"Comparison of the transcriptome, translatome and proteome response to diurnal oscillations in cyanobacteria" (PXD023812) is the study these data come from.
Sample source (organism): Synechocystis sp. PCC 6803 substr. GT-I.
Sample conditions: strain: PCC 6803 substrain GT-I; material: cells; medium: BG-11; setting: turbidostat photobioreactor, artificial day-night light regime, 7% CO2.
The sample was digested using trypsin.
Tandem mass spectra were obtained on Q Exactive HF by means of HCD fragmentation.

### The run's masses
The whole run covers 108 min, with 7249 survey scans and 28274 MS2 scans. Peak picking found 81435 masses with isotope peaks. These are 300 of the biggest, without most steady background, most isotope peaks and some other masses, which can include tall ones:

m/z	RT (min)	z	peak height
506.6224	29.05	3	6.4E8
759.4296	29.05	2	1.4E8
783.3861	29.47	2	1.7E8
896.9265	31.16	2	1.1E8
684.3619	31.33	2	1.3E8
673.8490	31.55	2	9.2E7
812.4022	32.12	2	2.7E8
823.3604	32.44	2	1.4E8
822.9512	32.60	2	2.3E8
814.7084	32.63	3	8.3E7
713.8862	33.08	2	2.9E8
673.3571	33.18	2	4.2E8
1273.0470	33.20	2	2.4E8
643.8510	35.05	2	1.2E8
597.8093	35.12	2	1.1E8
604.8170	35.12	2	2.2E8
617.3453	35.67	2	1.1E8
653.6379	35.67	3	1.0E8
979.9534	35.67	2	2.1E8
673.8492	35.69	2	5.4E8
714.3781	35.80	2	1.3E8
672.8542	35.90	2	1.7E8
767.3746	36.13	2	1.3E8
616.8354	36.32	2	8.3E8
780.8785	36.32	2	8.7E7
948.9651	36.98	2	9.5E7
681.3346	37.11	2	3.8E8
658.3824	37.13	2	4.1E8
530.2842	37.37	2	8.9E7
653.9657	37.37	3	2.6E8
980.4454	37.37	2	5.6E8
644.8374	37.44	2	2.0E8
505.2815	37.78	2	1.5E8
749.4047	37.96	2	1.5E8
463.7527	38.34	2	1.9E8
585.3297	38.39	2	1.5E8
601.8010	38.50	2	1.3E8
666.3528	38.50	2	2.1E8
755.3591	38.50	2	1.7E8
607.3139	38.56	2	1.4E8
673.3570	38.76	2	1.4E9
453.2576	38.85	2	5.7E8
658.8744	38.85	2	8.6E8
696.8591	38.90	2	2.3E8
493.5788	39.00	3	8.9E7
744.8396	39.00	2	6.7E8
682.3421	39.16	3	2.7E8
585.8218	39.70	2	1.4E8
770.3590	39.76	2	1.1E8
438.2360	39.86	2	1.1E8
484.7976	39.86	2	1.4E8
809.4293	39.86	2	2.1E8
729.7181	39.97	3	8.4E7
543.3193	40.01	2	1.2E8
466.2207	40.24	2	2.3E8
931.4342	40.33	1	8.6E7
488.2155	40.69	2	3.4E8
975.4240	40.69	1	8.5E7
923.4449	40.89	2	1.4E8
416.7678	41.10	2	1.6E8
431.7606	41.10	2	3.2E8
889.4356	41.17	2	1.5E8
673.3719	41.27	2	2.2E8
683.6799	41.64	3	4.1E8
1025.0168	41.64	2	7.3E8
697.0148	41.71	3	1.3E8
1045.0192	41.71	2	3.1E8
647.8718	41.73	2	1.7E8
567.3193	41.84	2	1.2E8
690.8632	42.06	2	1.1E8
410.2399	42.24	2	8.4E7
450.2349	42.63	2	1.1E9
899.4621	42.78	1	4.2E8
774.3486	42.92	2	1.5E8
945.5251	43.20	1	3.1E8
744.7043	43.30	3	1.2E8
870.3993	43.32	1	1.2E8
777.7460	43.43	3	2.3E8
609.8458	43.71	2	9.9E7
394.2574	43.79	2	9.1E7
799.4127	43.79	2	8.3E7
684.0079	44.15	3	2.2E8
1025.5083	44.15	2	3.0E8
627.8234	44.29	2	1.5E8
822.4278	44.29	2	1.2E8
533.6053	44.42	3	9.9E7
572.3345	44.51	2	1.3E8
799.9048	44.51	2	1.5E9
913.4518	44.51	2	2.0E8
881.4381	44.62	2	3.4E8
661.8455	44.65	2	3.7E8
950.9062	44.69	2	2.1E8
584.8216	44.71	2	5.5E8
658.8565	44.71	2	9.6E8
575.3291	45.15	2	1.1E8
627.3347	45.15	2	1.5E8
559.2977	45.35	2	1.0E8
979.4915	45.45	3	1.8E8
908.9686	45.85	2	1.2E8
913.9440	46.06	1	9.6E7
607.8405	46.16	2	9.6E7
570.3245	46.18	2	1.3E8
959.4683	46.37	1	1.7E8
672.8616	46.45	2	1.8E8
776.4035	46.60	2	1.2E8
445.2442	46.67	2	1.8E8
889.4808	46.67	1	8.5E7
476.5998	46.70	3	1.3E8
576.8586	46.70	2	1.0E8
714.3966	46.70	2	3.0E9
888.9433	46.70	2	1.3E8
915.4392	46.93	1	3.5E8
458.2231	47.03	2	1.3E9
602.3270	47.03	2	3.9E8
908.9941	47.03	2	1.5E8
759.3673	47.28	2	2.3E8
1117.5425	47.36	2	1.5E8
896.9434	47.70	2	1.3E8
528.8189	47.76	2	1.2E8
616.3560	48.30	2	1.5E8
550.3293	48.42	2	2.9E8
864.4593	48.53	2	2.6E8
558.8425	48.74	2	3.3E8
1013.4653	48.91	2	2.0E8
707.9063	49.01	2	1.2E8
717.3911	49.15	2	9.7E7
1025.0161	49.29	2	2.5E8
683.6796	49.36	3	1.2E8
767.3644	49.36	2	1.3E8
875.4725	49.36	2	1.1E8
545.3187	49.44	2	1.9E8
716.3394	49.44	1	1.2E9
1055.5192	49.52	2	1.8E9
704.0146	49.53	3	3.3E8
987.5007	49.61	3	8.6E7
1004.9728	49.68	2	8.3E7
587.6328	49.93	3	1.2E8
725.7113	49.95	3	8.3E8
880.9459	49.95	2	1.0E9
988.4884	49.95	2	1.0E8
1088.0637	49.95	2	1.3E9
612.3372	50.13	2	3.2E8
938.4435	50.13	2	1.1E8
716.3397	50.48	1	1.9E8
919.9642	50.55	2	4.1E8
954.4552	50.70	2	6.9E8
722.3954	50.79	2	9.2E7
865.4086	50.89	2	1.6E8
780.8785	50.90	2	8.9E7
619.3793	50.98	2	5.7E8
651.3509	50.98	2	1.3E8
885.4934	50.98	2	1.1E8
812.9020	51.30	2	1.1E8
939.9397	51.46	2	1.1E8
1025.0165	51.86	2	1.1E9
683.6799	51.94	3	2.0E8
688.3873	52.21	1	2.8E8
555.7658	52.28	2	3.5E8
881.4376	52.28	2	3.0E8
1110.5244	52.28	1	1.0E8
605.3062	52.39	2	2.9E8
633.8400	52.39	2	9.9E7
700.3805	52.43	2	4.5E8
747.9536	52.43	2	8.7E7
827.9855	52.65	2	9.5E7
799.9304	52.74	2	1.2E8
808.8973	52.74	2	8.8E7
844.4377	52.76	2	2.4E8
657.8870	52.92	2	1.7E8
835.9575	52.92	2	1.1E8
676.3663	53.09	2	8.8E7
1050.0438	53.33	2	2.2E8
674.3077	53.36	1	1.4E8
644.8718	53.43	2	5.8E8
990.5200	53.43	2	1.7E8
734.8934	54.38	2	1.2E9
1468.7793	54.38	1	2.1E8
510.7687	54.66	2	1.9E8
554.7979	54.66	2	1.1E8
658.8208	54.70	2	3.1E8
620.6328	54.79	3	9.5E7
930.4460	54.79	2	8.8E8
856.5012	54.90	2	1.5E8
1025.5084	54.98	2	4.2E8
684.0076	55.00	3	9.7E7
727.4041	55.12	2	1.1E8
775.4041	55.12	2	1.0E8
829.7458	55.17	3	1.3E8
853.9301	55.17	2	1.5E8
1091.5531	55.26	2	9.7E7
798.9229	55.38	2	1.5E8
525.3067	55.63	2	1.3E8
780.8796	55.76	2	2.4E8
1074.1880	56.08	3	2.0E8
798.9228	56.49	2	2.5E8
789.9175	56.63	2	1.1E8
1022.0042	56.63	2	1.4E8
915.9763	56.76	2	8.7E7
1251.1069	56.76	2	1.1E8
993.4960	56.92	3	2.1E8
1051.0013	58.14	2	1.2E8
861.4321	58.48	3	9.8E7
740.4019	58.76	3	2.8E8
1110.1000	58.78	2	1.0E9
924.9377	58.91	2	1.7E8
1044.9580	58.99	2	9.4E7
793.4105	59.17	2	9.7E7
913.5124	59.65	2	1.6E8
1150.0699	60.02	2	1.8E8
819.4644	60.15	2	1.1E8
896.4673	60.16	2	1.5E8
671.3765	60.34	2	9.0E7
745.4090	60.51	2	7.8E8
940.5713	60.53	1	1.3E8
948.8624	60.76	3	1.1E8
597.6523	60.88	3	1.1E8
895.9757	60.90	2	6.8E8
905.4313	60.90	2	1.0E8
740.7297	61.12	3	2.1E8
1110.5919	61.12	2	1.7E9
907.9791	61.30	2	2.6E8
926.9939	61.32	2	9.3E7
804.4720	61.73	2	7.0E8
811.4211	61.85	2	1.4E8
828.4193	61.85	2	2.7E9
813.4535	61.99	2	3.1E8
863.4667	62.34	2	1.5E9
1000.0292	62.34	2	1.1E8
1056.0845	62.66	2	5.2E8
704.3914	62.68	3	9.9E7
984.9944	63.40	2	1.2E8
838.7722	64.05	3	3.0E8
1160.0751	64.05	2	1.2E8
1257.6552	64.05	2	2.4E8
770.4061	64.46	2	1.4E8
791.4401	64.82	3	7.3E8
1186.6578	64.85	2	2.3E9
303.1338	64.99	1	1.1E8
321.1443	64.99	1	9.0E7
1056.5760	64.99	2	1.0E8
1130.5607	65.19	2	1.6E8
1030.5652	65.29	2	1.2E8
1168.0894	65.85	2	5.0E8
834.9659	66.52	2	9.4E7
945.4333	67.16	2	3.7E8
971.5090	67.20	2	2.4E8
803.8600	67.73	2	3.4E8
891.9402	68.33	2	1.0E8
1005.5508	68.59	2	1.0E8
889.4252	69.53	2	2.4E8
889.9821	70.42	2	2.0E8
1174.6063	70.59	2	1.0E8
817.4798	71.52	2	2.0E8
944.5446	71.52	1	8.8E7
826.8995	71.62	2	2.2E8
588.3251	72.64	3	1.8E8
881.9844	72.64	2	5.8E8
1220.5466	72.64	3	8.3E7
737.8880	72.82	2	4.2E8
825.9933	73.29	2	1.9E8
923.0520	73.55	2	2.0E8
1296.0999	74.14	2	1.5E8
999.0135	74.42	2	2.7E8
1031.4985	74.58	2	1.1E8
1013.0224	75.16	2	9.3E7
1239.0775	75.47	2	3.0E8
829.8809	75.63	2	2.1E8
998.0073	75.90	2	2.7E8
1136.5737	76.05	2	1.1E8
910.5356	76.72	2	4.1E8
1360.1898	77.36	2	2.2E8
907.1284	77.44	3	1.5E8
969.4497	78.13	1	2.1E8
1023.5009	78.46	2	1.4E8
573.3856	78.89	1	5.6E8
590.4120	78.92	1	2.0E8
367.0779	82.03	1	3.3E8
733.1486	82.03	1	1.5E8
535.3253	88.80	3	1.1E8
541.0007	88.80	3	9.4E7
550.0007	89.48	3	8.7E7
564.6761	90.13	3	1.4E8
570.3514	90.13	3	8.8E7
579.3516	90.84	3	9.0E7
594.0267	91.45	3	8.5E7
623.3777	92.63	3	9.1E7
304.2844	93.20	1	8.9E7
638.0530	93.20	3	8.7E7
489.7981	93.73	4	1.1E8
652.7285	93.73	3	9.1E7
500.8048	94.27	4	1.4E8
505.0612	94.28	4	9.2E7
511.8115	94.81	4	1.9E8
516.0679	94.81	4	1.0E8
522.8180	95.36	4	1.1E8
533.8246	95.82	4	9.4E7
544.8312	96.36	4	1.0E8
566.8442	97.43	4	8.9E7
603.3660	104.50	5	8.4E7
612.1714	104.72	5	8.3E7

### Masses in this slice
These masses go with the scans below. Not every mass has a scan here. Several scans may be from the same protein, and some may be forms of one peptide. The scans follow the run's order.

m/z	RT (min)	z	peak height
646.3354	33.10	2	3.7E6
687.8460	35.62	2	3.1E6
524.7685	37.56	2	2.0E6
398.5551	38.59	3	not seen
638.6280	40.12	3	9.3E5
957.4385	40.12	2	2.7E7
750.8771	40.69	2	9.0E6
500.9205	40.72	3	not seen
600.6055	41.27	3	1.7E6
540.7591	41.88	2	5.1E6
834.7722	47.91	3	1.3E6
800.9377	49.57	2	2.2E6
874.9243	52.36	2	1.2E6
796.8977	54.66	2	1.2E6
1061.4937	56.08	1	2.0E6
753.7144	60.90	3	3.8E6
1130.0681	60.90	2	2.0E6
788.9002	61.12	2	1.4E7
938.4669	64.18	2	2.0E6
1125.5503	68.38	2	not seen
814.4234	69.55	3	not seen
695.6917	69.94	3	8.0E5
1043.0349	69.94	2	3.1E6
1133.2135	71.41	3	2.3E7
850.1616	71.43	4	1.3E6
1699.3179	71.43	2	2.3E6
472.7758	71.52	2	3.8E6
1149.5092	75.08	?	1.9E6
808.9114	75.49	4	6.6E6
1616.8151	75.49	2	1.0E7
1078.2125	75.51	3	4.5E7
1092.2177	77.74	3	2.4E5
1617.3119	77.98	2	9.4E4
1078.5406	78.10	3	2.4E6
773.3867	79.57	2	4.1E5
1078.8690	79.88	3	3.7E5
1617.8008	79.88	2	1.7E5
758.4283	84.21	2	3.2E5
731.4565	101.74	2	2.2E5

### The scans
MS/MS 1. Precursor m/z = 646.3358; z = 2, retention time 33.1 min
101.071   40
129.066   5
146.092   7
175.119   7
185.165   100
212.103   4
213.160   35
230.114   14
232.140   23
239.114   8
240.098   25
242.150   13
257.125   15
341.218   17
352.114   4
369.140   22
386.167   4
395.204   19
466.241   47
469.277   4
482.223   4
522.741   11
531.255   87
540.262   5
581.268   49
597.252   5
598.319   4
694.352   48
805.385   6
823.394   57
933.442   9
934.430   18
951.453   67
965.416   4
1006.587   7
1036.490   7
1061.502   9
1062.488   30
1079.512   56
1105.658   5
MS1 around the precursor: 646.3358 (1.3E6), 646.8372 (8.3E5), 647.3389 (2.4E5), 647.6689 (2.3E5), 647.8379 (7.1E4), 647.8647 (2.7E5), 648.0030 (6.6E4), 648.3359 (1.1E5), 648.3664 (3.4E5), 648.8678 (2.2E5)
Best match: VIQQELDAYGR (secure, 99%)
Source protein: GTPase Obg (obg, P72931)
Fragment assignments: y1 at 175.119 | y2 at 232.140 | y3 at 395.204 | y4 at 466.241 | y5 at 581.268 | y6 at 694.352 | y7 at 823.394 | y8 at 951.453 | y9 at 1079.512 | y9^2+ at 540.262 | b2 at 213.160 | b3 at 341.218 | b4 at 469.277 | b5 at 598.319 | y7-H2O at 805.385 | y8-H2O at 933.442 | y8-NH3 at 934.430 | y9-H2O at 1061.502 | y9-NH3 at 1062.488 | y9-H2O^2+ at 531.255 | a2 at 185.165 | internal-IQ at 242.150 | internal-QQ at 257.125 | internal-QQE at 386.167 | imm Q at 101.071

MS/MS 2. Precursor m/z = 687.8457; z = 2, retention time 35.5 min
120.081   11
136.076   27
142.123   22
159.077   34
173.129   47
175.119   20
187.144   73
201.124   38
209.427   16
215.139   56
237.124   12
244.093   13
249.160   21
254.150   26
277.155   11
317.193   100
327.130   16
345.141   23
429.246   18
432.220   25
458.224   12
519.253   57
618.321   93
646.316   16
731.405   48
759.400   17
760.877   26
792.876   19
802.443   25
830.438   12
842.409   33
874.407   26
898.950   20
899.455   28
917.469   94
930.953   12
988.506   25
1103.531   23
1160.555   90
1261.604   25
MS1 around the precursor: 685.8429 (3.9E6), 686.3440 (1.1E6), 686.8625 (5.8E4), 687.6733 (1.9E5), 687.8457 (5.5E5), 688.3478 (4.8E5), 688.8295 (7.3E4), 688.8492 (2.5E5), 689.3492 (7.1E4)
Best match: ASLETAIADAEQR (outside chance, 35%)
Fragment assignments: y1 at 175.119 | y3 at 432.220 | y10 at 1103.531 | b2 at 159.077 | b3-H2O at 254.150

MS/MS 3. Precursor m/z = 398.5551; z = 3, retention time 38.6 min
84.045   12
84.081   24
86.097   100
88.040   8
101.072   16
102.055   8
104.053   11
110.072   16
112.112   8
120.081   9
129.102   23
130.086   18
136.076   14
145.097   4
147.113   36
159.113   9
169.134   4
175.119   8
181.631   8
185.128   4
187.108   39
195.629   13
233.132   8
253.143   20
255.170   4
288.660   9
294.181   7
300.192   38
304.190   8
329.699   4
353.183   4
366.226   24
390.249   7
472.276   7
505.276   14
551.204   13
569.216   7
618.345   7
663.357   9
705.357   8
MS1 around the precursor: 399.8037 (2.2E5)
Best match: (+26)-ILHDAEQTIK (favoured, 80%)
Source protein: Slr1855 protein (slr1855, P73606), if the peptide is right
Fragment assignments: y1 at 147.113 | y5 at 618.345 | b3 at 390.249 | b3^2+ at 195.629 | b4 at 505.276 | b4^2+ at 253.143 | b5^2+ at 288.660 | b6 at 705.357 | b6^2+ at 353.183 | y1-H2O at 129.102 | y1-NH3 at 130.086 | y4-NH3 at 472.276 | a1 at 112.112 | imm E-H2O at 84.045 | imm K-NH3 at 84.081 | imm L/I at 86.097 | imm D at 88.040 | imm Q at 101.072 | imm E at 102.055 | imm H at 110.072

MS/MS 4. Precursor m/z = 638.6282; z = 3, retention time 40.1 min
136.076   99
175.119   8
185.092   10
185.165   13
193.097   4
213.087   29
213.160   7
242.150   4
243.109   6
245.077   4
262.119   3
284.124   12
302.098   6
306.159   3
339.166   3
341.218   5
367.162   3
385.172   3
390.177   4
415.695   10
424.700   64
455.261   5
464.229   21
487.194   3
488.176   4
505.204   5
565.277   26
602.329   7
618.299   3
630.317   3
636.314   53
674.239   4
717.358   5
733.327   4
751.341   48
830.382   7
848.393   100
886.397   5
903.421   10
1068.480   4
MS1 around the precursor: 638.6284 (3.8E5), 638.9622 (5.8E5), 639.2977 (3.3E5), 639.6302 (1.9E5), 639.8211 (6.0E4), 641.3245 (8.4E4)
Best match: VIQNFDEGYPDATGTMR (secure, 99%)
Source protein: Slr1855 protein (slr1855, P73606)
Fragment assignments: y1 at 175.119 | y2 at 306.159 | y4 at 464.229 | y5 at 565.277 | y6 at 636.314 | y7 at 751.341 | y8 at 848.393 | y8^2+ at 424.700 | y10 at 1068.480 | b2 at 213.160 | b3 at 341.218 | b4 at 455.261 | b5 at 602.329 | b6 at 717.358 | b8 at 903.421 | y3-NH3 at 390.177 | y6-H2O at 618.299 | y7-H2O at 733.327 | y8-H2O at 830.382 | y8-H2O^2+ at 415.695 | b8-NH3 at 886.397 | a2 at 185.165 | internal-PD-CO at 185.092 | internal-PD at 213.087 | internal-IQ at 242.150 | internal-QN at 243.109 | internal-DE at 245.077 | internal-NF at 262.119 | internal-PDA at 284.124 | internal-DEG at 302.098 | internal-PDAT at 385.172 | internal-QNFD at 505.204 | imm Y at 136.076

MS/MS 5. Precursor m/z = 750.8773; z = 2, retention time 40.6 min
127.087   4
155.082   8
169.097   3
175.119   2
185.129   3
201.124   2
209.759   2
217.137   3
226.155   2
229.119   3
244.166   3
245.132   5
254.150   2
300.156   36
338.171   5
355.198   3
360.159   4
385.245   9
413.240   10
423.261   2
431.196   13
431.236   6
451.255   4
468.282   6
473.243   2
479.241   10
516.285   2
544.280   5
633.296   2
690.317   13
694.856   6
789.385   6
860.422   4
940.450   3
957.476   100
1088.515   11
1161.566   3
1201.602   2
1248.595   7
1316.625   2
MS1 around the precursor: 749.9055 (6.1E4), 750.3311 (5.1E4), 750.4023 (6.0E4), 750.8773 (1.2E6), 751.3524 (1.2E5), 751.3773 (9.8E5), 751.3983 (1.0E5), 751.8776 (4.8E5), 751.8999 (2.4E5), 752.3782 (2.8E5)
Best match: IADLMPAVGSDQQR (secure, 99%)
Source protein: Slr1855 protein (slr1855, P73606)
Fragment assignments: y1 at 175.119 | y3 at 431.236 | y5 at 633.296 | y6 at 690.317 | y7 at 789.385 | y8 at 860.422 | y9 at 957.476 | y9^2+ at 479.241 | y10 at 1088.515 | y11 at 1201.602 | y12 at 1316.625 | b2 at 185.129 | b3 at 300.156 | b4 at 413.240 | b5 at 544.280 | y9-NH3 at 940.450 | a4 at 385.245 | a5 at 516.285 | internal-PA at 169.097 | internal-DL-CO at 201.124 | internal-LM-CO at 217.137 | internal-DL at 229.119 | internal-LM at 245.132 | internal-DLM at 360.159 | internal-ADLM at 431.196

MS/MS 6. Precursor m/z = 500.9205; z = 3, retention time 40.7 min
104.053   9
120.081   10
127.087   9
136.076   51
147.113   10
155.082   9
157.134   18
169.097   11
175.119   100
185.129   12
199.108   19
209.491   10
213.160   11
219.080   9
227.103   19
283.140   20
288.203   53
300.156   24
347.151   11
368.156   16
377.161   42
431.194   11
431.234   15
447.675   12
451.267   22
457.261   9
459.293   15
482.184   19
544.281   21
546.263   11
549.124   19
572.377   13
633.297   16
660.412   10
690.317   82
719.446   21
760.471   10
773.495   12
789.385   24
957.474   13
The same neutral mass as scan 5, in a different charge state and at about the same time. Shared peaks include scan 5's b3, b5, y1, y3, y5, y6, y7 and y9.
Best match: IADLMPAVGSDQQR (secure, 99%)
Source protein: Slr1855 protein (slr1855, P73606)
Fragment assignments: y1 at 175.119 | y3 at 431.234 | y4 at 546.263 | y5 at 633.297 | y6 at 690.317 | y7 at 789.385 | y9 at 957.474 | b2 at 185.129 | b3 at 300.156 | b5 at 544.281 | a2 at 157.134 | internal-PA at 169.097 | internal-ADLM at 431.194 | imm M at 104.053

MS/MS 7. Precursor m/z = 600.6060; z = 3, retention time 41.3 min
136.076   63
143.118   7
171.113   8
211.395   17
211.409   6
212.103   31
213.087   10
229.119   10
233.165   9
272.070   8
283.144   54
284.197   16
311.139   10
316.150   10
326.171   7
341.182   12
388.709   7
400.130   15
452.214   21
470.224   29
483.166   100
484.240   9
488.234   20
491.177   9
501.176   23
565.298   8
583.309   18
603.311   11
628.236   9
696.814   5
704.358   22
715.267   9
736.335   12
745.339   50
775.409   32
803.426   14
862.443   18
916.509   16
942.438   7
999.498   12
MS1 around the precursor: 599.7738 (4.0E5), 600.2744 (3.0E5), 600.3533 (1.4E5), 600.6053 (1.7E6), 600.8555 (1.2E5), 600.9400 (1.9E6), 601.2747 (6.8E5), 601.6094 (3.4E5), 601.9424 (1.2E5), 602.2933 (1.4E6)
Best match: YFPDYDHSPFVQER (probable, 90%)
Source protein: Slr1855 protein (slr1855, P73606)
Fragment assignments: y6 at 775.409 | y7 at 862.443 | y8 at 999.498 | y11^2+ at 696.814 | y12^2+ at 745.339 | b2 at 311.139 | y12-H2O^2+ at 736.335 | a2 at 283.144 | internal-PDYD at 491.177 | internal-PDYDH at 628.236 | internal-PDYDHS at 715.267 | imm Y at 136.076

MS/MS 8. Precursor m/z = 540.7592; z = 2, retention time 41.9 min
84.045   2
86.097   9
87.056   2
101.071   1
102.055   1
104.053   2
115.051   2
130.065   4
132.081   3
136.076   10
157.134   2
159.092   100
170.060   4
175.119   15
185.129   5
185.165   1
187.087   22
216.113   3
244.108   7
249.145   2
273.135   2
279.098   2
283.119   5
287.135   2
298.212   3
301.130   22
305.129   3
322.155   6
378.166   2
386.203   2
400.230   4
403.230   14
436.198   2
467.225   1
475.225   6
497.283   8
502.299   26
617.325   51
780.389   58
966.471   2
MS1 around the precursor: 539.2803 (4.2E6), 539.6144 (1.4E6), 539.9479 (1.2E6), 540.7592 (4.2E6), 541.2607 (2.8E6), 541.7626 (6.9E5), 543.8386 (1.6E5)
Best match: GGWYDVVER (secure, 99%)
Source protein: Slr1855 protein (slr1855, P73606)
Fragment assignments: y1 at 175.119 | y3 at 403.230 | y4 at 502.299 | y5 at 617.325 | y6 at 780.389 | y7 at 966.471 | b2 at 115.051 | b3 at 301.130 | y2-NH3 at 287.135 | y3-NH3 at 386.203 | y7-NH3^2+ at 475.225 | b3-H2O at 283.119 | a2 at 87.056 | a3 at 273.135 | internal-GW-CO at 216.113 | internal-GW at 244.108 | internal-YD at 279.098 | internal-YDV at 378.166 | imm E-H2O at 84.045 | imm E at 102.055 | imm Y at 136.076 | imm W at 159.092

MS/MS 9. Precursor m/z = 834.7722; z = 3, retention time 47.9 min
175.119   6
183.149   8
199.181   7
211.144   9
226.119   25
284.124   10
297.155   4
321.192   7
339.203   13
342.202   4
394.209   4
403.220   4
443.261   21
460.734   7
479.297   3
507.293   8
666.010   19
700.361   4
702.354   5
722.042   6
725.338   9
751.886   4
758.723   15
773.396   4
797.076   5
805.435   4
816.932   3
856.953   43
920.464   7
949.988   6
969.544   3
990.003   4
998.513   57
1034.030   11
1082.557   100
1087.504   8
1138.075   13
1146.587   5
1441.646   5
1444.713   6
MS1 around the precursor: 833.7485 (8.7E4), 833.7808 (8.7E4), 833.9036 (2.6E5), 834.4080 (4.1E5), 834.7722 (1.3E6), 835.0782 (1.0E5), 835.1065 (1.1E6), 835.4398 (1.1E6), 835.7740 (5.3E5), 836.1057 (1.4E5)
Best match: LPQPAPGEPLVSPLADDRMETIR (secure, 99%)
Source protein: Slr0971 protein (slr0971, P72863)
Fragment assignments: y1 at 175.119 | y6 at 805.435 | y6^2+ at 403.220 | y7 at 920.464 | y7^2+ at 460.734 | y12^2+ at 702.354 | y13^2+ at 751.886 | y15^2+ at 856.953 | y17^2+ at 949.988 | y18^2+ at 998.513 | y19^2+ at 1034.030 | y20^2+ at 1082.557 | y20^3+ at 722.042 | y21^2+ at 1146.587 | y22^3+ at 797.076 | b2 at 211.144 | b3 at 339.203 | b5 at 507.293 | y18-NH3^2+ at 990.003 | y21-NH3^2+ at 1138.075 | b3-H2O at 321.192 | a2 at 183.149 | a5 at 479.297 | internal-PQ at 226.119 | internal-PGE at 284.124 | internal-QPA at 297.155 | internal-PQPA at 394.209
Likely co-fragmented peptide: LIDYDQFC(cam)GIPQAK, 2+, precursor 834.41. Ions: b3 at 342.202 | y4 at 443.261 | y7 at 773.396 | y12 at 1441.646

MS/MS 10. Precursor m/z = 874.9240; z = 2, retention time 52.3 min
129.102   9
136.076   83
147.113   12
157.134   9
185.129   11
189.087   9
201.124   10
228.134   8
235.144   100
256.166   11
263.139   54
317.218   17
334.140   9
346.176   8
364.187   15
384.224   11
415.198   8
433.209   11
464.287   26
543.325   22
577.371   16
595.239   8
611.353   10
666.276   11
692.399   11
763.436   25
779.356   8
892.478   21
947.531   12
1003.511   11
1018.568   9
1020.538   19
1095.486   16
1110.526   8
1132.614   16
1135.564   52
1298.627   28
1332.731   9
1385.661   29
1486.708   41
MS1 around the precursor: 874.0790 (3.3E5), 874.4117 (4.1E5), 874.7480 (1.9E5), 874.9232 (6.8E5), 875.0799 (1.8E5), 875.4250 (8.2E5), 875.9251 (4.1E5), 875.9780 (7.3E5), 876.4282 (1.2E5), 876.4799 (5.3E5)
Best match: YVTSYDQEADIFGLK (secure, 99%)
Source protein: Slr1855 protein (slr1855, P73606)
Fragment assignments: y1 at 147.113 | y3 at 317.218 | y4 at 464.287 | y5 at 577.371 | y6 at 692.399 | y7 at 763.436 | y8 at 892.478 | y9 at 1020.538 | y10 at 1135.564 | y11 at 1298.627 | y12 at 1385.661 | y13 at 1486.708 | b2 at 263.139 | b3 at 364.187 | y1-H2O at 129.102 | y9-NH3 at 1003.511 | b3-H2O at 346.176 | b4-H2O at 433.209 | a2 at 235.144 | internal-TS at 189.087 | internal-VT at 201.124 | imm Y at 136.076

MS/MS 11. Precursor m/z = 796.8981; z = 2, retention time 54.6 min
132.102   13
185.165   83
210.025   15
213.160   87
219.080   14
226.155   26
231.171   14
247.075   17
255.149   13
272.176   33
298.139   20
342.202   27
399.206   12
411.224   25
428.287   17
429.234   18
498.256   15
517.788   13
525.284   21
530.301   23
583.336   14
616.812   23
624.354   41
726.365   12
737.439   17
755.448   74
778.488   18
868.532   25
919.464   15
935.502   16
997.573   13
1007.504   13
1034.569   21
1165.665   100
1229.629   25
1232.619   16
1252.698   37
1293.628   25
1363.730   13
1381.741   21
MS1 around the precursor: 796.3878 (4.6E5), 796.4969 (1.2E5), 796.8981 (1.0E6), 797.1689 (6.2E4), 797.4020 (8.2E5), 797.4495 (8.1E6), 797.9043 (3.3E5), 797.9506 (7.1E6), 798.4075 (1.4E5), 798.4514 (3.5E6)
Best match: WLGGM(ox)LTNWETIR (uncertain, 60%)
Source protein: Small ribosomal subunit protein uS2 (rpsB, P74071), if the peptide is right
Fragment assignments: y7 at 919.464 | y11 at 1293.628 | y11-CH4SO at 1229.629 | a2 at 272.176
Likely co-fragmented peptide: VLESPAELPKPMAVI, 2+, precursor 797.45. Ions: y1 at 132.102 | b2 at 213.160 | y2 at 231.171 | b3 at 342.202 | b4 at 429.234 | y5 at 530.301 | b7 at 726.365 | y7 at 755.448 | y8 at 868.532 | y9 at 997.573 | y11 at 1165.665 | y12 at 1252.698 | b13 at 1363.730 | y13 at 1381.741

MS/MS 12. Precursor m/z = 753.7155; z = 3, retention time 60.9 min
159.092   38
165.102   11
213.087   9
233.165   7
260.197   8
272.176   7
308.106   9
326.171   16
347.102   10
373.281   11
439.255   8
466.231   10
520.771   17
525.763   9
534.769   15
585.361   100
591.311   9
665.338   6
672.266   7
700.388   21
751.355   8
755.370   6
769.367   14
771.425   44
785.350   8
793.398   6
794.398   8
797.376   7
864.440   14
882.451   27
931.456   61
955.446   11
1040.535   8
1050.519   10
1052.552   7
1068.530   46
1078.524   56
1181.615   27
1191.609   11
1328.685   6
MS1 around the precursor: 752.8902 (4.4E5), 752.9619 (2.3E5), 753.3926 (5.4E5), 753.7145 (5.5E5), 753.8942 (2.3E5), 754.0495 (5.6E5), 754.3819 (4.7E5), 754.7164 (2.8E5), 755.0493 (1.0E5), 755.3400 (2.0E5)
Best match: LGTIC(cam)HSLWLFC(cam)ADPDLLK (secure, 99%)
Source protein: Slr1854 protein (slr1854, P73605)
Fragment assignments: y2 at 260.197 | y3 at 373.281 | y5 at 585.361 | y6 at 700.388 | y7 at 771.425 | y8 at 931.456 | y8^2+ at 466.231 | y9 at 1078.524 | y10 at 1191.609 | b7 at 769.367 | b8 at 882.451 | b9 at 1068.530 | b9^2+ at 534.769 | b10 at 1181.615 | b10^2+ at 591.311 | b11 at 1328.685 | b7-H2O at 751.355 | b8-H2O at 864.440 | b9-H2O at 1050.519 | b9-H2O^2+ at 525.763 | a9 at 1040.535 | internal-DP at 213.087 | internal-FC(cam) at 308.106 | internal-PDL at 326.171 | internal-C(cam)AD at 347.102 | internal-PDLL at 439.255 | imm W at 159.092

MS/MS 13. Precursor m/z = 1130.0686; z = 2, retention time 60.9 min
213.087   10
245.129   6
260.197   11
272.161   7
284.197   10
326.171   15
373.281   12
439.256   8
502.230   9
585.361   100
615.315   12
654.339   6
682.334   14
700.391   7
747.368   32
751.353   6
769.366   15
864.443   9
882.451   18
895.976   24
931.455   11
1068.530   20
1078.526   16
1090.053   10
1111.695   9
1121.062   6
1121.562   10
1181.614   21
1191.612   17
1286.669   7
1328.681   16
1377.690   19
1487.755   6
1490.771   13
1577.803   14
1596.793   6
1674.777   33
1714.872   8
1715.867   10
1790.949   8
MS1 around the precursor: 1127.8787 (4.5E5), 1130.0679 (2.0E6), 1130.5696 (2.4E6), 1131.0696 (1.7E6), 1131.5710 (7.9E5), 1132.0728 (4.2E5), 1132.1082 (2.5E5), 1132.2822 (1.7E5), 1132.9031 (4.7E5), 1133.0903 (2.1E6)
Same neutral mass as scan 12, at another charge and at about the same time. Shared peaks include that scan's b11, y2, y3, y5, y6, y8, y9 and y10.
Best match: LGTIC(cam)HSLWLFC(cam)ADPDLLK (secure, 99%)
Source protein: Slr1854 protein (slr1854, P73605)
Fragment assignments: y2 at 260.197 | y3 at 373.281 | y5 at 585.361 | y6 at 700.391 | y8 at 931.455 | y9 at 1078.526 | y10 at 1191.612 | y11 at 1377.690 | y12 at 1490.771 | y13 at 1577.803 | y14 at 1714.872 | b3 at 272.161 | b6 at 682.334 | b7 at 769.366 | b8 at 882.451 | b9 at 1068.530 | b10 at 1181.614 | b11 at 1328.681 | b14 at 1674.777 | b7-H2O at 751.353 | b8-H2O at 864.443 | a6 at 654.339 | parent-H2O^2+ at 1121.062 | parent-NH3^2+ at 1121.562 | internal-DP at 213.087 | internal-PDL at 326.171 | internal-PDLL at 439.256 | y14 13C at 1715.867

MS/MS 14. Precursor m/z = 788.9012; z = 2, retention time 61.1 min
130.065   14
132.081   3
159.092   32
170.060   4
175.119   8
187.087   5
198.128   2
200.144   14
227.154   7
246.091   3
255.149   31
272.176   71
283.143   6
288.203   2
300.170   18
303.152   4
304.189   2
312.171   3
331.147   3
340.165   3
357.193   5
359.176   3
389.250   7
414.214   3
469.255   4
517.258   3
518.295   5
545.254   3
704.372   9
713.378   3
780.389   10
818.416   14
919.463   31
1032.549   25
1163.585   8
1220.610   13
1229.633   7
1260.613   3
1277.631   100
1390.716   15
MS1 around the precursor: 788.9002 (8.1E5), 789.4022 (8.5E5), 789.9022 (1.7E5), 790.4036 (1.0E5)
Best match: WLGGMLTNWETIR (secure, 99%)
Source protein: Small ribosomal subunit protein uS2 (rpsB, P74071)
Fragment assignments: y1 at 175.119 | y2 at 288.203 | y3 at 389.250 | y4 at 518.295 | y5 at 704.372 | y6 at 818.416 | y7 at 919.463 | y8 at 1032.549 | y9 at 1163.585 | y10 at 1220.610 | y11 at 1277.631 | y12 at 1390.716 | b2 at 300.170 | b3 at 357.193 | b4 at 414.214 | b5 at 545.254 | y11-NH3 at 1260.613 | a2 at 272.176 | a5 at 517.258 | parent-NH3^2+ at 780.389 | internal-GGM at 246.091 | internal-LGGM at 359.176 | imm W at 159.092

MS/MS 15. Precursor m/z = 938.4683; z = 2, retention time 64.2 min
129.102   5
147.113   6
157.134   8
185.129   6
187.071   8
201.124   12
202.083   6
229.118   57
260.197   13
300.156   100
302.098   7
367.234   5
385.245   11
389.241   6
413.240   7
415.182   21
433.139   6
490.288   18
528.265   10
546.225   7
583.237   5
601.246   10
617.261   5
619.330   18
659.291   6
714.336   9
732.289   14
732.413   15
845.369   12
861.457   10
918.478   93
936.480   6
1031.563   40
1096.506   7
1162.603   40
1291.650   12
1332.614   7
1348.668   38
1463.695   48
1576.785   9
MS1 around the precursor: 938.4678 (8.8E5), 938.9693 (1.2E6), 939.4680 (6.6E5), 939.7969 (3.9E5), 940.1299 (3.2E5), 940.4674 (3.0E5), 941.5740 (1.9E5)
Best match: IDALDGEMIGEIETELK (secure, 99%)
Source protein: GTPase Obg (obg, P72931)
Fragment assignments: y1 at 147.113 | y2 at 260.197 | y3 at 389.241 | y4 at 490.288 | y5 at 619.330 | y6 at 732.413 | y7 at 861.457 | y8 at 918.478 | y9 at 1031.563 | y10 at 1162.603 | y11 at 1291.650 | y12 at 1348.668 | y13 at 1463.695 | y14 at 1576.785 | b2 at 229.118 | b3 at 300.156 | b4 at 413.240 | b5 at 528.265 | b7 at 714.336 | b8 at 845.369 | y1-H2O at 129.102 | a2 at 201.124 | a4 at 385.245 | internal-AL-CO at 157.134 | internal-AL at 185.129 | internal-DA at 187.071 | internal-DGE at 302.098 | internal-DALD at 415.182 | internal-DGEM at 433.139

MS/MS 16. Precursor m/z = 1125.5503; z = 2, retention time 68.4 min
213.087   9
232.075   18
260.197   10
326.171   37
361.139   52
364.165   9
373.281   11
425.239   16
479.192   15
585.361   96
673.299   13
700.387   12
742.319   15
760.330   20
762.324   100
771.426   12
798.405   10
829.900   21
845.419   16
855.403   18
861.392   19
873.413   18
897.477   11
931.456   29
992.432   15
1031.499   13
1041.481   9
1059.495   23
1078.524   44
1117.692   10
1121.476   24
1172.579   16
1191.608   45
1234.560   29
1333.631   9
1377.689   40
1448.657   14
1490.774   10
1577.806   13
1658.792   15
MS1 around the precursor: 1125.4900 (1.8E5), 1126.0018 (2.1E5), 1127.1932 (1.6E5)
Relative to scan 13, this peptide measures about 9.04 Da lighter. Recurring here: that scan's y5, y6, y8, y9, y10, y11, y12 and y13. Shifted by that mass: that scan's b6 to 673.299, b7 to 760.330, b8 to 873.413, b9 to 1059.495, b10 to 1172.579.
Best match: LGTIC(triox)HSLWLFC(cam)ADPDLLK (favoured, 80%)
Source protein: Slr1854 protein (slr1854, P73605), if the peptide is right
Fragment assignments: y2 at 260.197 | y3 at 373.281 | y5 at 585.361 | y6 at 700.387 | y7 at 771.426 | y8 at 931.456 | y9 at 1078.524 | y10 at 1191.608 | y11 at 1377.689 | y12 at 1490.774 | y13 at 1577.806 | b6 at 673.299 | b7 at 760.330 | b8 at 873.413 | b9 at 1059.495 | b10 at 1172.579 | y17-H2O^2+ at 1031.499 | b7-H2O at 742.319 | b8-H2O at 855.403 | b9-H2O at 1041.481 | a8 at 845.419 | internal-DP at 213.087 | internal-C(cam)A at 232.075 | internal-PDL at 326.171

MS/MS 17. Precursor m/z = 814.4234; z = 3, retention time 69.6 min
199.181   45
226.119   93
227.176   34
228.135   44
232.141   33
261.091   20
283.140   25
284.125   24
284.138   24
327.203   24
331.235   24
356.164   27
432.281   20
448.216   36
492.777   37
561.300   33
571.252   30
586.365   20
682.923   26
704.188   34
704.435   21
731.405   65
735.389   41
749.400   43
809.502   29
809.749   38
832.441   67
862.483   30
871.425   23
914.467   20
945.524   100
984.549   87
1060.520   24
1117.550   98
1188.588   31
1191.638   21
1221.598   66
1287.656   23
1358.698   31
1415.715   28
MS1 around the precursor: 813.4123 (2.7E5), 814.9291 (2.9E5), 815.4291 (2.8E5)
Best match: LLSPGEPWLNLGSDNLC(cam)LMALK (uncertain, 60%)
Source protein: Alpha-mannosidase (ams1, Q55528), if the peptide is right
Fragment assignments: y3 at 331.235 | y6 at 735.389 | y11 at 1221.598 | b2 at 227.176 | y9-NH3 at 1060.520 | y16-NH3^2+ at 914.467 | a2 at 199.181

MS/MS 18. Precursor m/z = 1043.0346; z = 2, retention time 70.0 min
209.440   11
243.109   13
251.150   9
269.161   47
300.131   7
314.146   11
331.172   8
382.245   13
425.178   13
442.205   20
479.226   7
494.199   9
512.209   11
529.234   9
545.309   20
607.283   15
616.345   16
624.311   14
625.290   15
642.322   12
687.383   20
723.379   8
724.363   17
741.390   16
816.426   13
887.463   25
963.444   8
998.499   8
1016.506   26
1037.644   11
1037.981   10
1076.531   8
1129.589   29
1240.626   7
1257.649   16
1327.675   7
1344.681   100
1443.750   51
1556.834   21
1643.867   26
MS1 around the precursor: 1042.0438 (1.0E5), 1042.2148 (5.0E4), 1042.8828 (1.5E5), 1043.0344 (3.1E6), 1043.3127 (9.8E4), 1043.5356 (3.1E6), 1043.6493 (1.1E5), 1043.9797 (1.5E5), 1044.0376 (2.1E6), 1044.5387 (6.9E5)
Best match: AAGNQSLVSQLEAEAAYLHL (secure, 99%)
Source protein: Ssr0692 protein (ssr0692, P74791)
Fragment assignments: y2 at 269.161 | y3 at 382.245 | y4 at 545.309 | y5 at 616.345 | y6 at 687.383 | y7 at 816.426 | y8 at 887.463 | y9 at 1016.506 | y10 at 1129.589 | y11 at 1257.649 | y12 at 1344.681 | y13 at 1443.750 | y14 at 1556.834 | y15 at 1643.867 | b4 at 314.146 | b5 at 442.205 | b6 at 529.234 | b7 at 642.322 | b8 at 741.390 | y2-H2O at 251.150 | y9-H2O at 998.499 | y11-NH3 at 1240.626 | b5-NH3 at 425.178 | b6-NH3 at 512.209 | b7-H2O at 624.311 | b7-NH3 at 625.290 | b8-H2O at 723.379 | b8-NH3 at 724.363 | internal-NQ at 243.109 | internal-GNQ at 300.131

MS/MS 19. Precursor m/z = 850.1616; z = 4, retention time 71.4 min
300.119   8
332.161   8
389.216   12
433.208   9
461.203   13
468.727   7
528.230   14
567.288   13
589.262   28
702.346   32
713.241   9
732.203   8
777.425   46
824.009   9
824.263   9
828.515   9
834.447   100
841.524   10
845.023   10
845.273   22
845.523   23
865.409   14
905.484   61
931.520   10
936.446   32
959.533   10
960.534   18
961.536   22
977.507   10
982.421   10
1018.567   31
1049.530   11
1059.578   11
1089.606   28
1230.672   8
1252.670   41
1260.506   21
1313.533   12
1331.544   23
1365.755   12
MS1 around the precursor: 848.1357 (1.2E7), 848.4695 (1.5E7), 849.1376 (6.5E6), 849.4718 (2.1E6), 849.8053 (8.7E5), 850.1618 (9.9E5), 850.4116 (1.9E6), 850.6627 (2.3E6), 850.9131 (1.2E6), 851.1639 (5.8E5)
Best match: IFASEFGDDYDAIPAYEQIYALAGPIQTYR (probable, 90%)
Source protein: Slr1855 protein (slr1855, P73606)
Fragment assignments: y4 at 567.288 | y6 at 777.425 | y6^2+ at 389.216 | y7 at 834.447 | y8 at 905.484 | y9 at 1018.567 | y10 at 1089.606 | y11 at 1252.670 | y12 at 1365.755 | y17^2+ at 977.507 | b9 at 982.421 | b11 at 1260.506 | b12 at 1331.544 | b12-H2O at 1313.533 | internal-PAY at 332.161 | internal-PAYE at 461.203 | internal-PAYEQ at 589.262 | internal-PAYEQI at 702.346

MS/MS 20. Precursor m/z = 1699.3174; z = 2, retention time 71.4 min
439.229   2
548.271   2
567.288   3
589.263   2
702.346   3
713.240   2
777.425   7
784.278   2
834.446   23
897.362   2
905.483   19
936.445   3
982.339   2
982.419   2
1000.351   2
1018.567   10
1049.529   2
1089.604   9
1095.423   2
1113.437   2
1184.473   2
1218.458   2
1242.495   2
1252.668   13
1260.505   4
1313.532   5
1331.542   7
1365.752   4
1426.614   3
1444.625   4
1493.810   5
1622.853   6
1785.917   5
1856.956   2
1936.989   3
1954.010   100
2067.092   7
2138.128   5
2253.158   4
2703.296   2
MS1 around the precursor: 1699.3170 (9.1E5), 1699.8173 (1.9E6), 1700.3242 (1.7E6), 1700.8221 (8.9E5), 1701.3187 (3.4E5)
The same neutral mass as scan 19, in a different charge state and at about the same time. Recurring here: that scan's y4, y6, y7, y8, y9, y10, y11 and y12.
Best match: IFASEFGDDYDAIPAYEQIYALAGPIQTYR (secure, 99%)
Source protein: Slr1855 protein (slr1855, P73606)
Fragment assignments: y3 at 439.229 | y4 at 567.288 | y6 at 777.425 | y7 at 834.446 | y8 at 905.483 | y9 at 1018.567 | y10 at 1089.604 | y11 at 1252.668 | y12 at 1365.752 | y13 at 1493.810 | y14 at 1622.853 | y15 at 1785.917 | y16 at 1856.956 | y17 at 1954.010 | y18 at 2067.092 | y19 at 2138.128 | y20 at 2253.158 | y24 at 2703.296 | b5 at 548.271 | b9 at 982.419 | b11 at 1260.505 | b12 at 1331.542 | b13 at 1444.625 | y17-NH3 at 1936.989 | b11-H2O at 1242.495 | b12-H2O at 1313.532 | b13-H2O at 1426.614 | internal-PAYEQ at 589.263 | internal-PAYEQI at 702.346

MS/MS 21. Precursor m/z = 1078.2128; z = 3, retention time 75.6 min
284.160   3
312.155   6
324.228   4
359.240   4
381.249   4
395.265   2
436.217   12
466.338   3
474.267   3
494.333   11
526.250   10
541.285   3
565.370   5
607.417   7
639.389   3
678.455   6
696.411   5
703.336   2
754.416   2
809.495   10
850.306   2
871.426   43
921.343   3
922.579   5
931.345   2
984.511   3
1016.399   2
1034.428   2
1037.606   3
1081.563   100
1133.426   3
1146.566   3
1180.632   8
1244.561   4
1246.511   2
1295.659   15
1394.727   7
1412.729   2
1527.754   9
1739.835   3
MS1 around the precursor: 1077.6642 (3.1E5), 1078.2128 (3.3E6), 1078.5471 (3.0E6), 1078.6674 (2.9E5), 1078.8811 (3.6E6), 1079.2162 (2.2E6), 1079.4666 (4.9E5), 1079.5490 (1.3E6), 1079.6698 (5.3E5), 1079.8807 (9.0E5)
Best match: LGIPIIAMLDTNC(cam)DPDVVDVPIPANDDAIR (secure, 99%)
Source protein: Small ribosomal subunit protein uS2 (rpsB, P74071)
Fragment assignments: y3 at 359.240 | y4 at 474.267 | y6 at 703.336 | y8 at 871.426 | y8^2+ at 436.217 | y9 at 984.511 | y10 at 1081.563 | y10^2+ at 541.285 | y11 at 1180.632 | y12 at 1295.659 | y13 at 1394.727 | b4 at 381.249 | b5 at 494.333 | b6 at 607.417 | b7 at 678.455 | b8 at 809.495 | b9 at 922.579 | b10 at 1037.606 | b13 at 1412.729 | b14 at 1527.754 | b16 at 1739.835 | a5 at 466.338 | internal-PDV at 312.155 | internal-IPI at 324.228 | internal-PIIA at 395.265 | internal-PDVVD at 526.250 | internal-PIIAML at 639.389

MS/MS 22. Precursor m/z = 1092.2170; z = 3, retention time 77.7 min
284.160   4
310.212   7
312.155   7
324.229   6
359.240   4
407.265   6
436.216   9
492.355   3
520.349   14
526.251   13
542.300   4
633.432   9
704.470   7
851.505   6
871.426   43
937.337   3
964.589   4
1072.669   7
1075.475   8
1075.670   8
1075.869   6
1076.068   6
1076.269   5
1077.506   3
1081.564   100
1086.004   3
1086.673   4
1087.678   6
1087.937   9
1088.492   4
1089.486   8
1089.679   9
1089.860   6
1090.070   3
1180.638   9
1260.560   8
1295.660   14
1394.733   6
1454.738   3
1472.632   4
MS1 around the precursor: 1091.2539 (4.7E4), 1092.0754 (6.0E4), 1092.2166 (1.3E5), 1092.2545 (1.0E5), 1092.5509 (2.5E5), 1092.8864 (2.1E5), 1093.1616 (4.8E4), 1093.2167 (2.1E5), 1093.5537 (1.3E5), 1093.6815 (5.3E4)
Best match: (+26)-LGIPIIAM(ox)LDTNC(cam)DPDVVDVPIPANDDAIR (uncertain, 40%)
Source protein: Small ribosomal subunit protein uS2 (rpsB, P74071), if the peptide is right
Fragment assignments: y3 at 359.240 | y8 at 871.426 | y8^2+ at 436.216 | y10 at 1081.564 | y11 at 1180.638 | y12 at 1295.660 | y13 at 1394.733 | b3 at 310.212 | b4 at 407.265 | b5 at 520.349 | b6 at 633.432 | b7 at 704.470 | b8 at 851.505 | b9 at 964.589 | b13 at 1454.738 | a5 at 492.355 | internal-PDV at 312.155 | internal-IPI at 324.229 | internal-PDVVD at 526.251 | internal-PIIAM(ox) at 542.300

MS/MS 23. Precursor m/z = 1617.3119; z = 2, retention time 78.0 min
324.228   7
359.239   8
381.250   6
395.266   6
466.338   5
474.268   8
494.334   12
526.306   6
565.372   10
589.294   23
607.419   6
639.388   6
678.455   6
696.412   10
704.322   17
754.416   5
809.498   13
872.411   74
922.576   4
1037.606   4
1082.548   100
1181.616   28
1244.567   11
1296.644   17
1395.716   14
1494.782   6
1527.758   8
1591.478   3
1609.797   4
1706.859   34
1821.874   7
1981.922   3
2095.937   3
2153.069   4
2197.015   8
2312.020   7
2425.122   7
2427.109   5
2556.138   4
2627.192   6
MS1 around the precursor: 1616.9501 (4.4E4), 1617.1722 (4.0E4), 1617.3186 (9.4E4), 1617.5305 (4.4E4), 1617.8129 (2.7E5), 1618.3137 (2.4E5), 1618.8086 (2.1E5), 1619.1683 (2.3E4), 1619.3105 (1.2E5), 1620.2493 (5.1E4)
Compared with scan 21, this peptide measures about 0.99 Da heavier. Recurring here: that scan's b6, b7, b8, b9, b10, b14, y3 and y4. Moved by the same mass: that scan's y6 to 704.322, y8 to 872.411, y10 to 1082.548, y11 to 1181.616, y12 to 1296.644.
Best match: LGIPIIAMLDTNC(cam)DPDVVDVPIPAN(deam)DDAIR (secure, 99%)
Source protein: Small ribosomal subunit protein uS2 (rpsB, P74071)
Fragment assignments: y3 at 359.239 | y4 at 474.268 | y5 at 589.294 | y6 at 704.322 | y8 at 872.411 | y10 at 1082.548 | y11 at 1181.616 | y12 at 1296.644 | y13 at 1395.716 | y14 at 1494.782 | y15 at 1609.797 | y16 at 1706.859 | y17 at 1821.874 | y18 at 1981.922 | y19 at 2095.937 | y20 at 2197.015 | y21 at 2312.020 | y22 at 2425.122 | y23 at 2556.138 | y24 at 2627.192 | b4 at 381.250 | b5 at 494.334 | b6 at 607.419 | b7 at 678.455 | b8 at 809.498 | b9 at 922.576 | b10 at 1037.606 | b14 at 1527.758 | a5 at 466.338 | internal-IPI at 324.228 | internal-PIIA at 395.266 | internal-PIIAM at 526.306 | internal-PIIAML at 639.388

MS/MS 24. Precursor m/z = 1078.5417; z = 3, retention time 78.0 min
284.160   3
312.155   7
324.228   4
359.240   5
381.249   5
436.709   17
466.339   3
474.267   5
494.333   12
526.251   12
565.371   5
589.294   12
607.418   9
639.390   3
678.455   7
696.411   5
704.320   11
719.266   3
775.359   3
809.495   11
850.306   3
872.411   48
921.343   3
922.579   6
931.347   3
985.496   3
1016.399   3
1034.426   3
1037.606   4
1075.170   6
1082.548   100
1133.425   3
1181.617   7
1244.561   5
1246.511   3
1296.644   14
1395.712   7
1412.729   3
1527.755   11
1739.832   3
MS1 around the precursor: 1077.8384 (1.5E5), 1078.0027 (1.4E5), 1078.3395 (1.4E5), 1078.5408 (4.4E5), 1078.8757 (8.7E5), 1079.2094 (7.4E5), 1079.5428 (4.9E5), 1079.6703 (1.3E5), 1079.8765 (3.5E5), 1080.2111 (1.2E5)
Same neutral mass as scan 23, at another charge and at about the same time. Recurring here: scan 23's y4, y5, y6, y8, y10, y11, y12 and y13.
Best match: LGIPIIAMLDTNC(cam)DPDVVDVPIPAN(deam)DDAIR (secure, 99%)
Source protein: Small ribosomal subunit protein uS2 (rpsB, P74071)
Fragment assignments: y3 at 359.240 | y4 at 474.267 | y5 at 589.294 | y6 at 704.320 | y7 at 775.359 | y8 at 872.411 | y8^2+ at 436.709 | y9 at 985.496 | y10 at 1082.548 | y11 at 1181.617 | y12 at 1296.644 | y13 at 1395.712 | b4 at 381.249 | b5 at 494.333 | b6 at 607.418 | b7 at 678.455 | b8 at 809.495 | b9 at 922.579 | b10 at 1037.606 | b13 at 1412.729 | b14 at 1527.755 | b16 at 1739.832 | a5 at 466.339 | internal-PDV at 312.155 | internal-IPI at 324.228 | internal-PDVVD at 526.251 | internal-PIIAML at 639.390

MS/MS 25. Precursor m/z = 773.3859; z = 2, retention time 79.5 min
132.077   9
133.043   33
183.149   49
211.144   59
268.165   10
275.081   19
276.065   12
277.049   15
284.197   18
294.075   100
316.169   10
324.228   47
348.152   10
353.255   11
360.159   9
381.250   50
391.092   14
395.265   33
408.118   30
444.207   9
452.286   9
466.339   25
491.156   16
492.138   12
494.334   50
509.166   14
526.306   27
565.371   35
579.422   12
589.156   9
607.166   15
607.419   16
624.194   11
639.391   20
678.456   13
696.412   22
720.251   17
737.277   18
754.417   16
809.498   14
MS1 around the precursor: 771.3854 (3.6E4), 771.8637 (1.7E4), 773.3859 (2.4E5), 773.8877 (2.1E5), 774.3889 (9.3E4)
Relative to scan 21, the neutral mass is about 1686.86 Da lighter. Shared peaks include scan 21's b4, b5, b6, b7 and b8.
Best match: LGIPIIAMLDTNC(cam)D (secure, 99%)
Source protein: Small ribosomal subunit protein uS2 (rpsB, P74071)
Fragment assignments: y2 at 294.075 | y3 at 408.118 | y4 at 509.166 | y5 at 624.194 | y6 at 737.277 | b3 at 284.197 | b4 at 381.250 | b5 at 494.334 | b6 at 607.419 | b7 at 678.456 | b8 at 809.498 | y2-H2O at 276.065 | y3-NH3 at 391.092 | y4-H2O at 491.156 | y4-NH3 at 492.138 | y5-NH3 at 607.166 | y6-NH3 at 720.251 | a4 at 353.255 | a5 at 466.339 | a6 at 579.422 | internal-IP-CO at 183.149 | internal-IP at 211.144 | internal-GIP at 268.165 | internal-NC(cam) at 275.081 | internal-IAM at 316.169 | internal-IPI at 324.228 | internal-MLD at 360.159 | internal-PIIA at 395.265 | internal-LDTN at 444.207 | internal-PIIAM at 526.306 | internal-PIIAML at 639.391 | imm C(cam) at 133.043

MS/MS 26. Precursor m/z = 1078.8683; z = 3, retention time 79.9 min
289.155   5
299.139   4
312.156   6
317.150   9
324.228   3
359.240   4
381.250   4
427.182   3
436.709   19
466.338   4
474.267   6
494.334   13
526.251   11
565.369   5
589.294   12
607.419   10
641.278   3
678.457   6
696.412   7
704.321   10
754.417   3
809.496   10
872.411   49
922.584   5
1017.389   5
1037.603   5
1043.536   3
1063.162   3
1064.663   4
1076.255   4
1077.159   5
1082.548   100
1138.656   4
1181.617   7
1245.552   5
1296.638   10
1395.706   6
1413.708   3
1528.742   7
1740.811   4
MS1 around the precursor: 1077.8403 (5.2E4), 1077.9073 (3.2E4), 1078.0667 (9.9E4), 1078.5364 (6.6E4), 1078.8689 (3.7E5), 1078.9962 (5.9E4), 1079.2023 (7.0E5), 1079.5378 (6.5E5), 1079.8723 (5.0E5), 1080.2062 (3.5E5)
Against scan 23, the neutral mass is about 0.97 Da heavier. Recurring here: scan 23's y4, y5, y6, y8, y10, y11, y12 and y13. Moved by the same mass: that scan's b14 to 1528.742.
Best match: LGIPIIAMLDTN(deam)C(cam)DPDVVDVPIPAN(deam)DDAIR (secure, 98%)
Source protein: Small ribosomal subunit protein uS2 (rpsB, P74071)
Fragment assignments: y3 at 359.240 | y4 at 474.267 | y5 at 589.294 | y6 at 704.321 | y8 at 872.411 | y8^2+ at 436.709 | y10 at 1082.548 | y11 at 1181.617 | y12 at 1296.638 | y13 at 1395.706 | b4 at 381.250 | b5 at 494.334 | b6 at 607.419 | b7 at 678.457 | b8 at 809.496 | b9 at 922.584 | b10 at 1037.603 | b11 at 1138.656 | b13 at 1413.708 | b14 at 1528.742 | b16 at 1740.811 | a5 at 466.338 | internal-PDV at 312.156 | internal-IPI at 324.228 | internal-DPDV at 427.182 | internal-PDVVD at 526.251

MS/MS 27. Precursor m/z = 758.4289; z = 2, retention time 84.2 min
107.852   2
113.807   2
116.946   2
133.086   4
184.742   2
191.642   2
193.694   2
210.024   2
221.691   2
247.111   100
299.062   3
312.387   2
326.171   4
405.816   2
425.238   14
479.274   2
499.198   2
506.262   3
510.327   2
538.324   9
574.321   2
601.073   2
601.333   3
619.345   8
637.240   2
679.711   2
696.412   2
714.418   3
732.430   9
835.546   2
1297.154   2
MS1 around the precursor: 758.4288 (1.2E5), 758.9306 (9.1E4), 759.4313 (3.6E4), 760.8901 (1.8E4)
Best match: unidentified

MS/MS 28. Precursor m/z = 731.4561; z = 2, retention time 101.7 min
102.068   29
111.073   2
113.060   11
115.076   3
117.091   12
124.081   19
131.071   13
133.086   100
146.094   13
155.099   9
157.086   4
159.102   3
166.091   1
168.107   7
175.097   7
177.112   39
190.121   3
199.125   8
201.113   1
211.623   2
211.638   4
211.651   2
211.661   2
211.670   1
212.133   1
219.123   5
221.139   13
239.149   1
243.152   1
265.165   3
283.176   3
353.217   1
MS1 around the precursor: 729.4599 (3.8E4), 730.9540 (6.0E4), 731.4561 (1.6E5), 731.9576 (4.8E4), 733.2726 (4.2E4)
Best match: unknown

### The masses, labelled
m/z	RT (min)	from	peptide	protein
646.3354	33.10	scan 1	VIQQELDAYGR	obg
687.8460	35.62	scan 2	ASLETAIADAEQR (only a guess)	-
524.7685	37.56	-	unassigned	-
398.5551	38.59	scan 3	(+26)-ILHDAEQTIK (uncertain)	Slr1855 protein (P73606), if the peptide is right
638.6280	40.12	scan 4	VIQNFDEGYPDATGTMR	Slr1855 protein (P73606)
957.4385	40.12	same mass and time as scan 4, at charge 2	VIQNFDEGYPDATGTMR	Slr1855 protein (P73606)
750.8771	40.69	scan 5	IADLMPAVGSDQQR	Slr1855 protein (P73606)
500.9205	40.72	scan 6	IADLMPAVGSDQQR	Slr1855 protein (P73606)
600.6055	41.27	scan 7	YFPDYDHSPFVQER	Slr1855 protein (P73606)
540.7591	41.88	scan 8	GGWYDVVER	Slr1855 protein (P73606)
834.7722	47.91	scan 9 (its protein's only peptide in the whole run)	LPQPAPGEPLVSPLADDRMETIR	Slr0971 protein (P72863) (rests on one peptide)
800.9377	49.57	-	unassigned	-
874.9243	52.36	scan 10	YVTSYDQEADIFGLK	Slr1855 protein (P73606)
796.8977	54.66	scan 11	WLGGM(ox)LTNWETIR (uncertain)	rpsB, if the peptide is right
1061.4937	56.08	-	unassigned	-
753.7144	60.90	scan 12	LGTIC(cam)HSLWLFC(cam)ADPDLLK	Slr1854 protein (P73605)
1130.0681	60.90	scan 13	LGTIC(cam)HSLWLFC(cam)ADPDLLK	Slr1854 protein (P73605)
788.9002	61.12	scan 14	WLGGMLTNWETIR	rpsB
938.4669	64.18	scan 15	IDALDGEMIGEIETELK	obg
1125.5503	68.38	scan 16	LGTIC(triox)HSLWLFC(cam)ADPDLLK (uncertain)	Slr1854 protein (P73605), if the peptide is right
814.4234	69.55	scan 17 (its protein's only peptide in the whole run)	LLSPGEPWLNLGSDNLC(cam)LMALK (uncertain)	ams1, if the peptide is right (rests on one peptide)
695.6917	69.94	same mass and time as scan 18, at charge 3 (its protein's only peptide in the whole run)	AAGNQSLVSQLEAEAAYLHL	Ssr0692 protein (P74791) (rests on one peptide)
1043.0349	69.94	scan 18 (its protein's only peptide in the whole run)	AAGNQSLVSQLEAEAAYLHL	Ssr0692 protein (P74791) (rests on one peptide)
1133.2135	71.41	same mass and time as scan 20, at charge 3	IFASEFGDDYDAIPAYEQIYALAGPIQTYR	Slr1855 protein (P73606)
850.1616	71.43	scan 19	IFASEFGDDYDAIPAYEQIYALAGPIQTYR	Slr1855 protein (P73606)
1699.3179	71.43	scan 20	IFASEFGDDYDAIPAYEQIYALAGPIQTYR	Slr1855 protein (P73606)
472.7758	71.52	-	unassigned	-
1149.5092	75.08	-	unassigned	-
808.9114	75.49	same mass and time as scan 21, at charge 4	LGIPIIAMLDTNC(cam)DPDVVDVPIPANDDAIR	rpsB
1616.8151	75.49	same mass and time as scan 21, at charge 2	LGIPIIAMLDTNC(cam)DPDVVDVPIPANDDAIR	rpsB
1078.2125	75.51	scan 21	LGIPIIAMLDTNC(cam)DPDVVDVPIPANDDAIR	rpsB
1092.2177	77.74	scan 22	(+26)-LGIPIIAM(ox)LDTNC(cam)DPDVVDVPIPANDDAIR (only a guess)	rpsB, if the peptide is right
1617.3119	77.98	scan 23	LGIPIIAMLDTNC(cam)DPDVVDVPIPAN(deam)DDAIR	rpsB
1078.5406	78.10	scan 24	LGIPIIAMLDTNC(cam)DPDVVDVPIPAN(deam)DDAIR	rpsB
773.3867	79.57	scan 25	LGIPIIAMLDTNC(cam)D	rpsB
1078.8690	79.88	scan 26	LGIPIIAMLDTN(deam)C(cam)DPDVVDVPIPAN(deam)DDAIR	rpsB
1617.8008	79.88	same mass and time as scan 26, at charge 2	LGIPIIAMLDTN(deam)C(cam)DPDVVDVPIPAN(deam)DDAIR	rpsB
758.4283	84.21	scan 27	unassigned	-
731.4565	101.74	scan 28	unassigned	-

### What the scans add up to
- Scans 1 and 15: 2 peptides of GTPase Obg (obg, P72931). These scans cover residues 258-268 and 282-298 of its 368 residues.
- Scans 4, 5, 6, 7, 8, 10, 19 and 20: 6 peptides of Slr1855 protein (slr1855, P73606). These scans cover residues 16-30, 49-65, 218-247, 340-353 and 402-424 of its 607 residues. Scan 3 may belong here too.
- Scans 14, 21, 23, 24, 25 and 26: 3 peptides of Small ribosomal subunit protein uS2 (rpsB, P74071). These scans cover residues 96-108 and 179-208 of its 269 residues. Scans 11 and 22 may belong here too.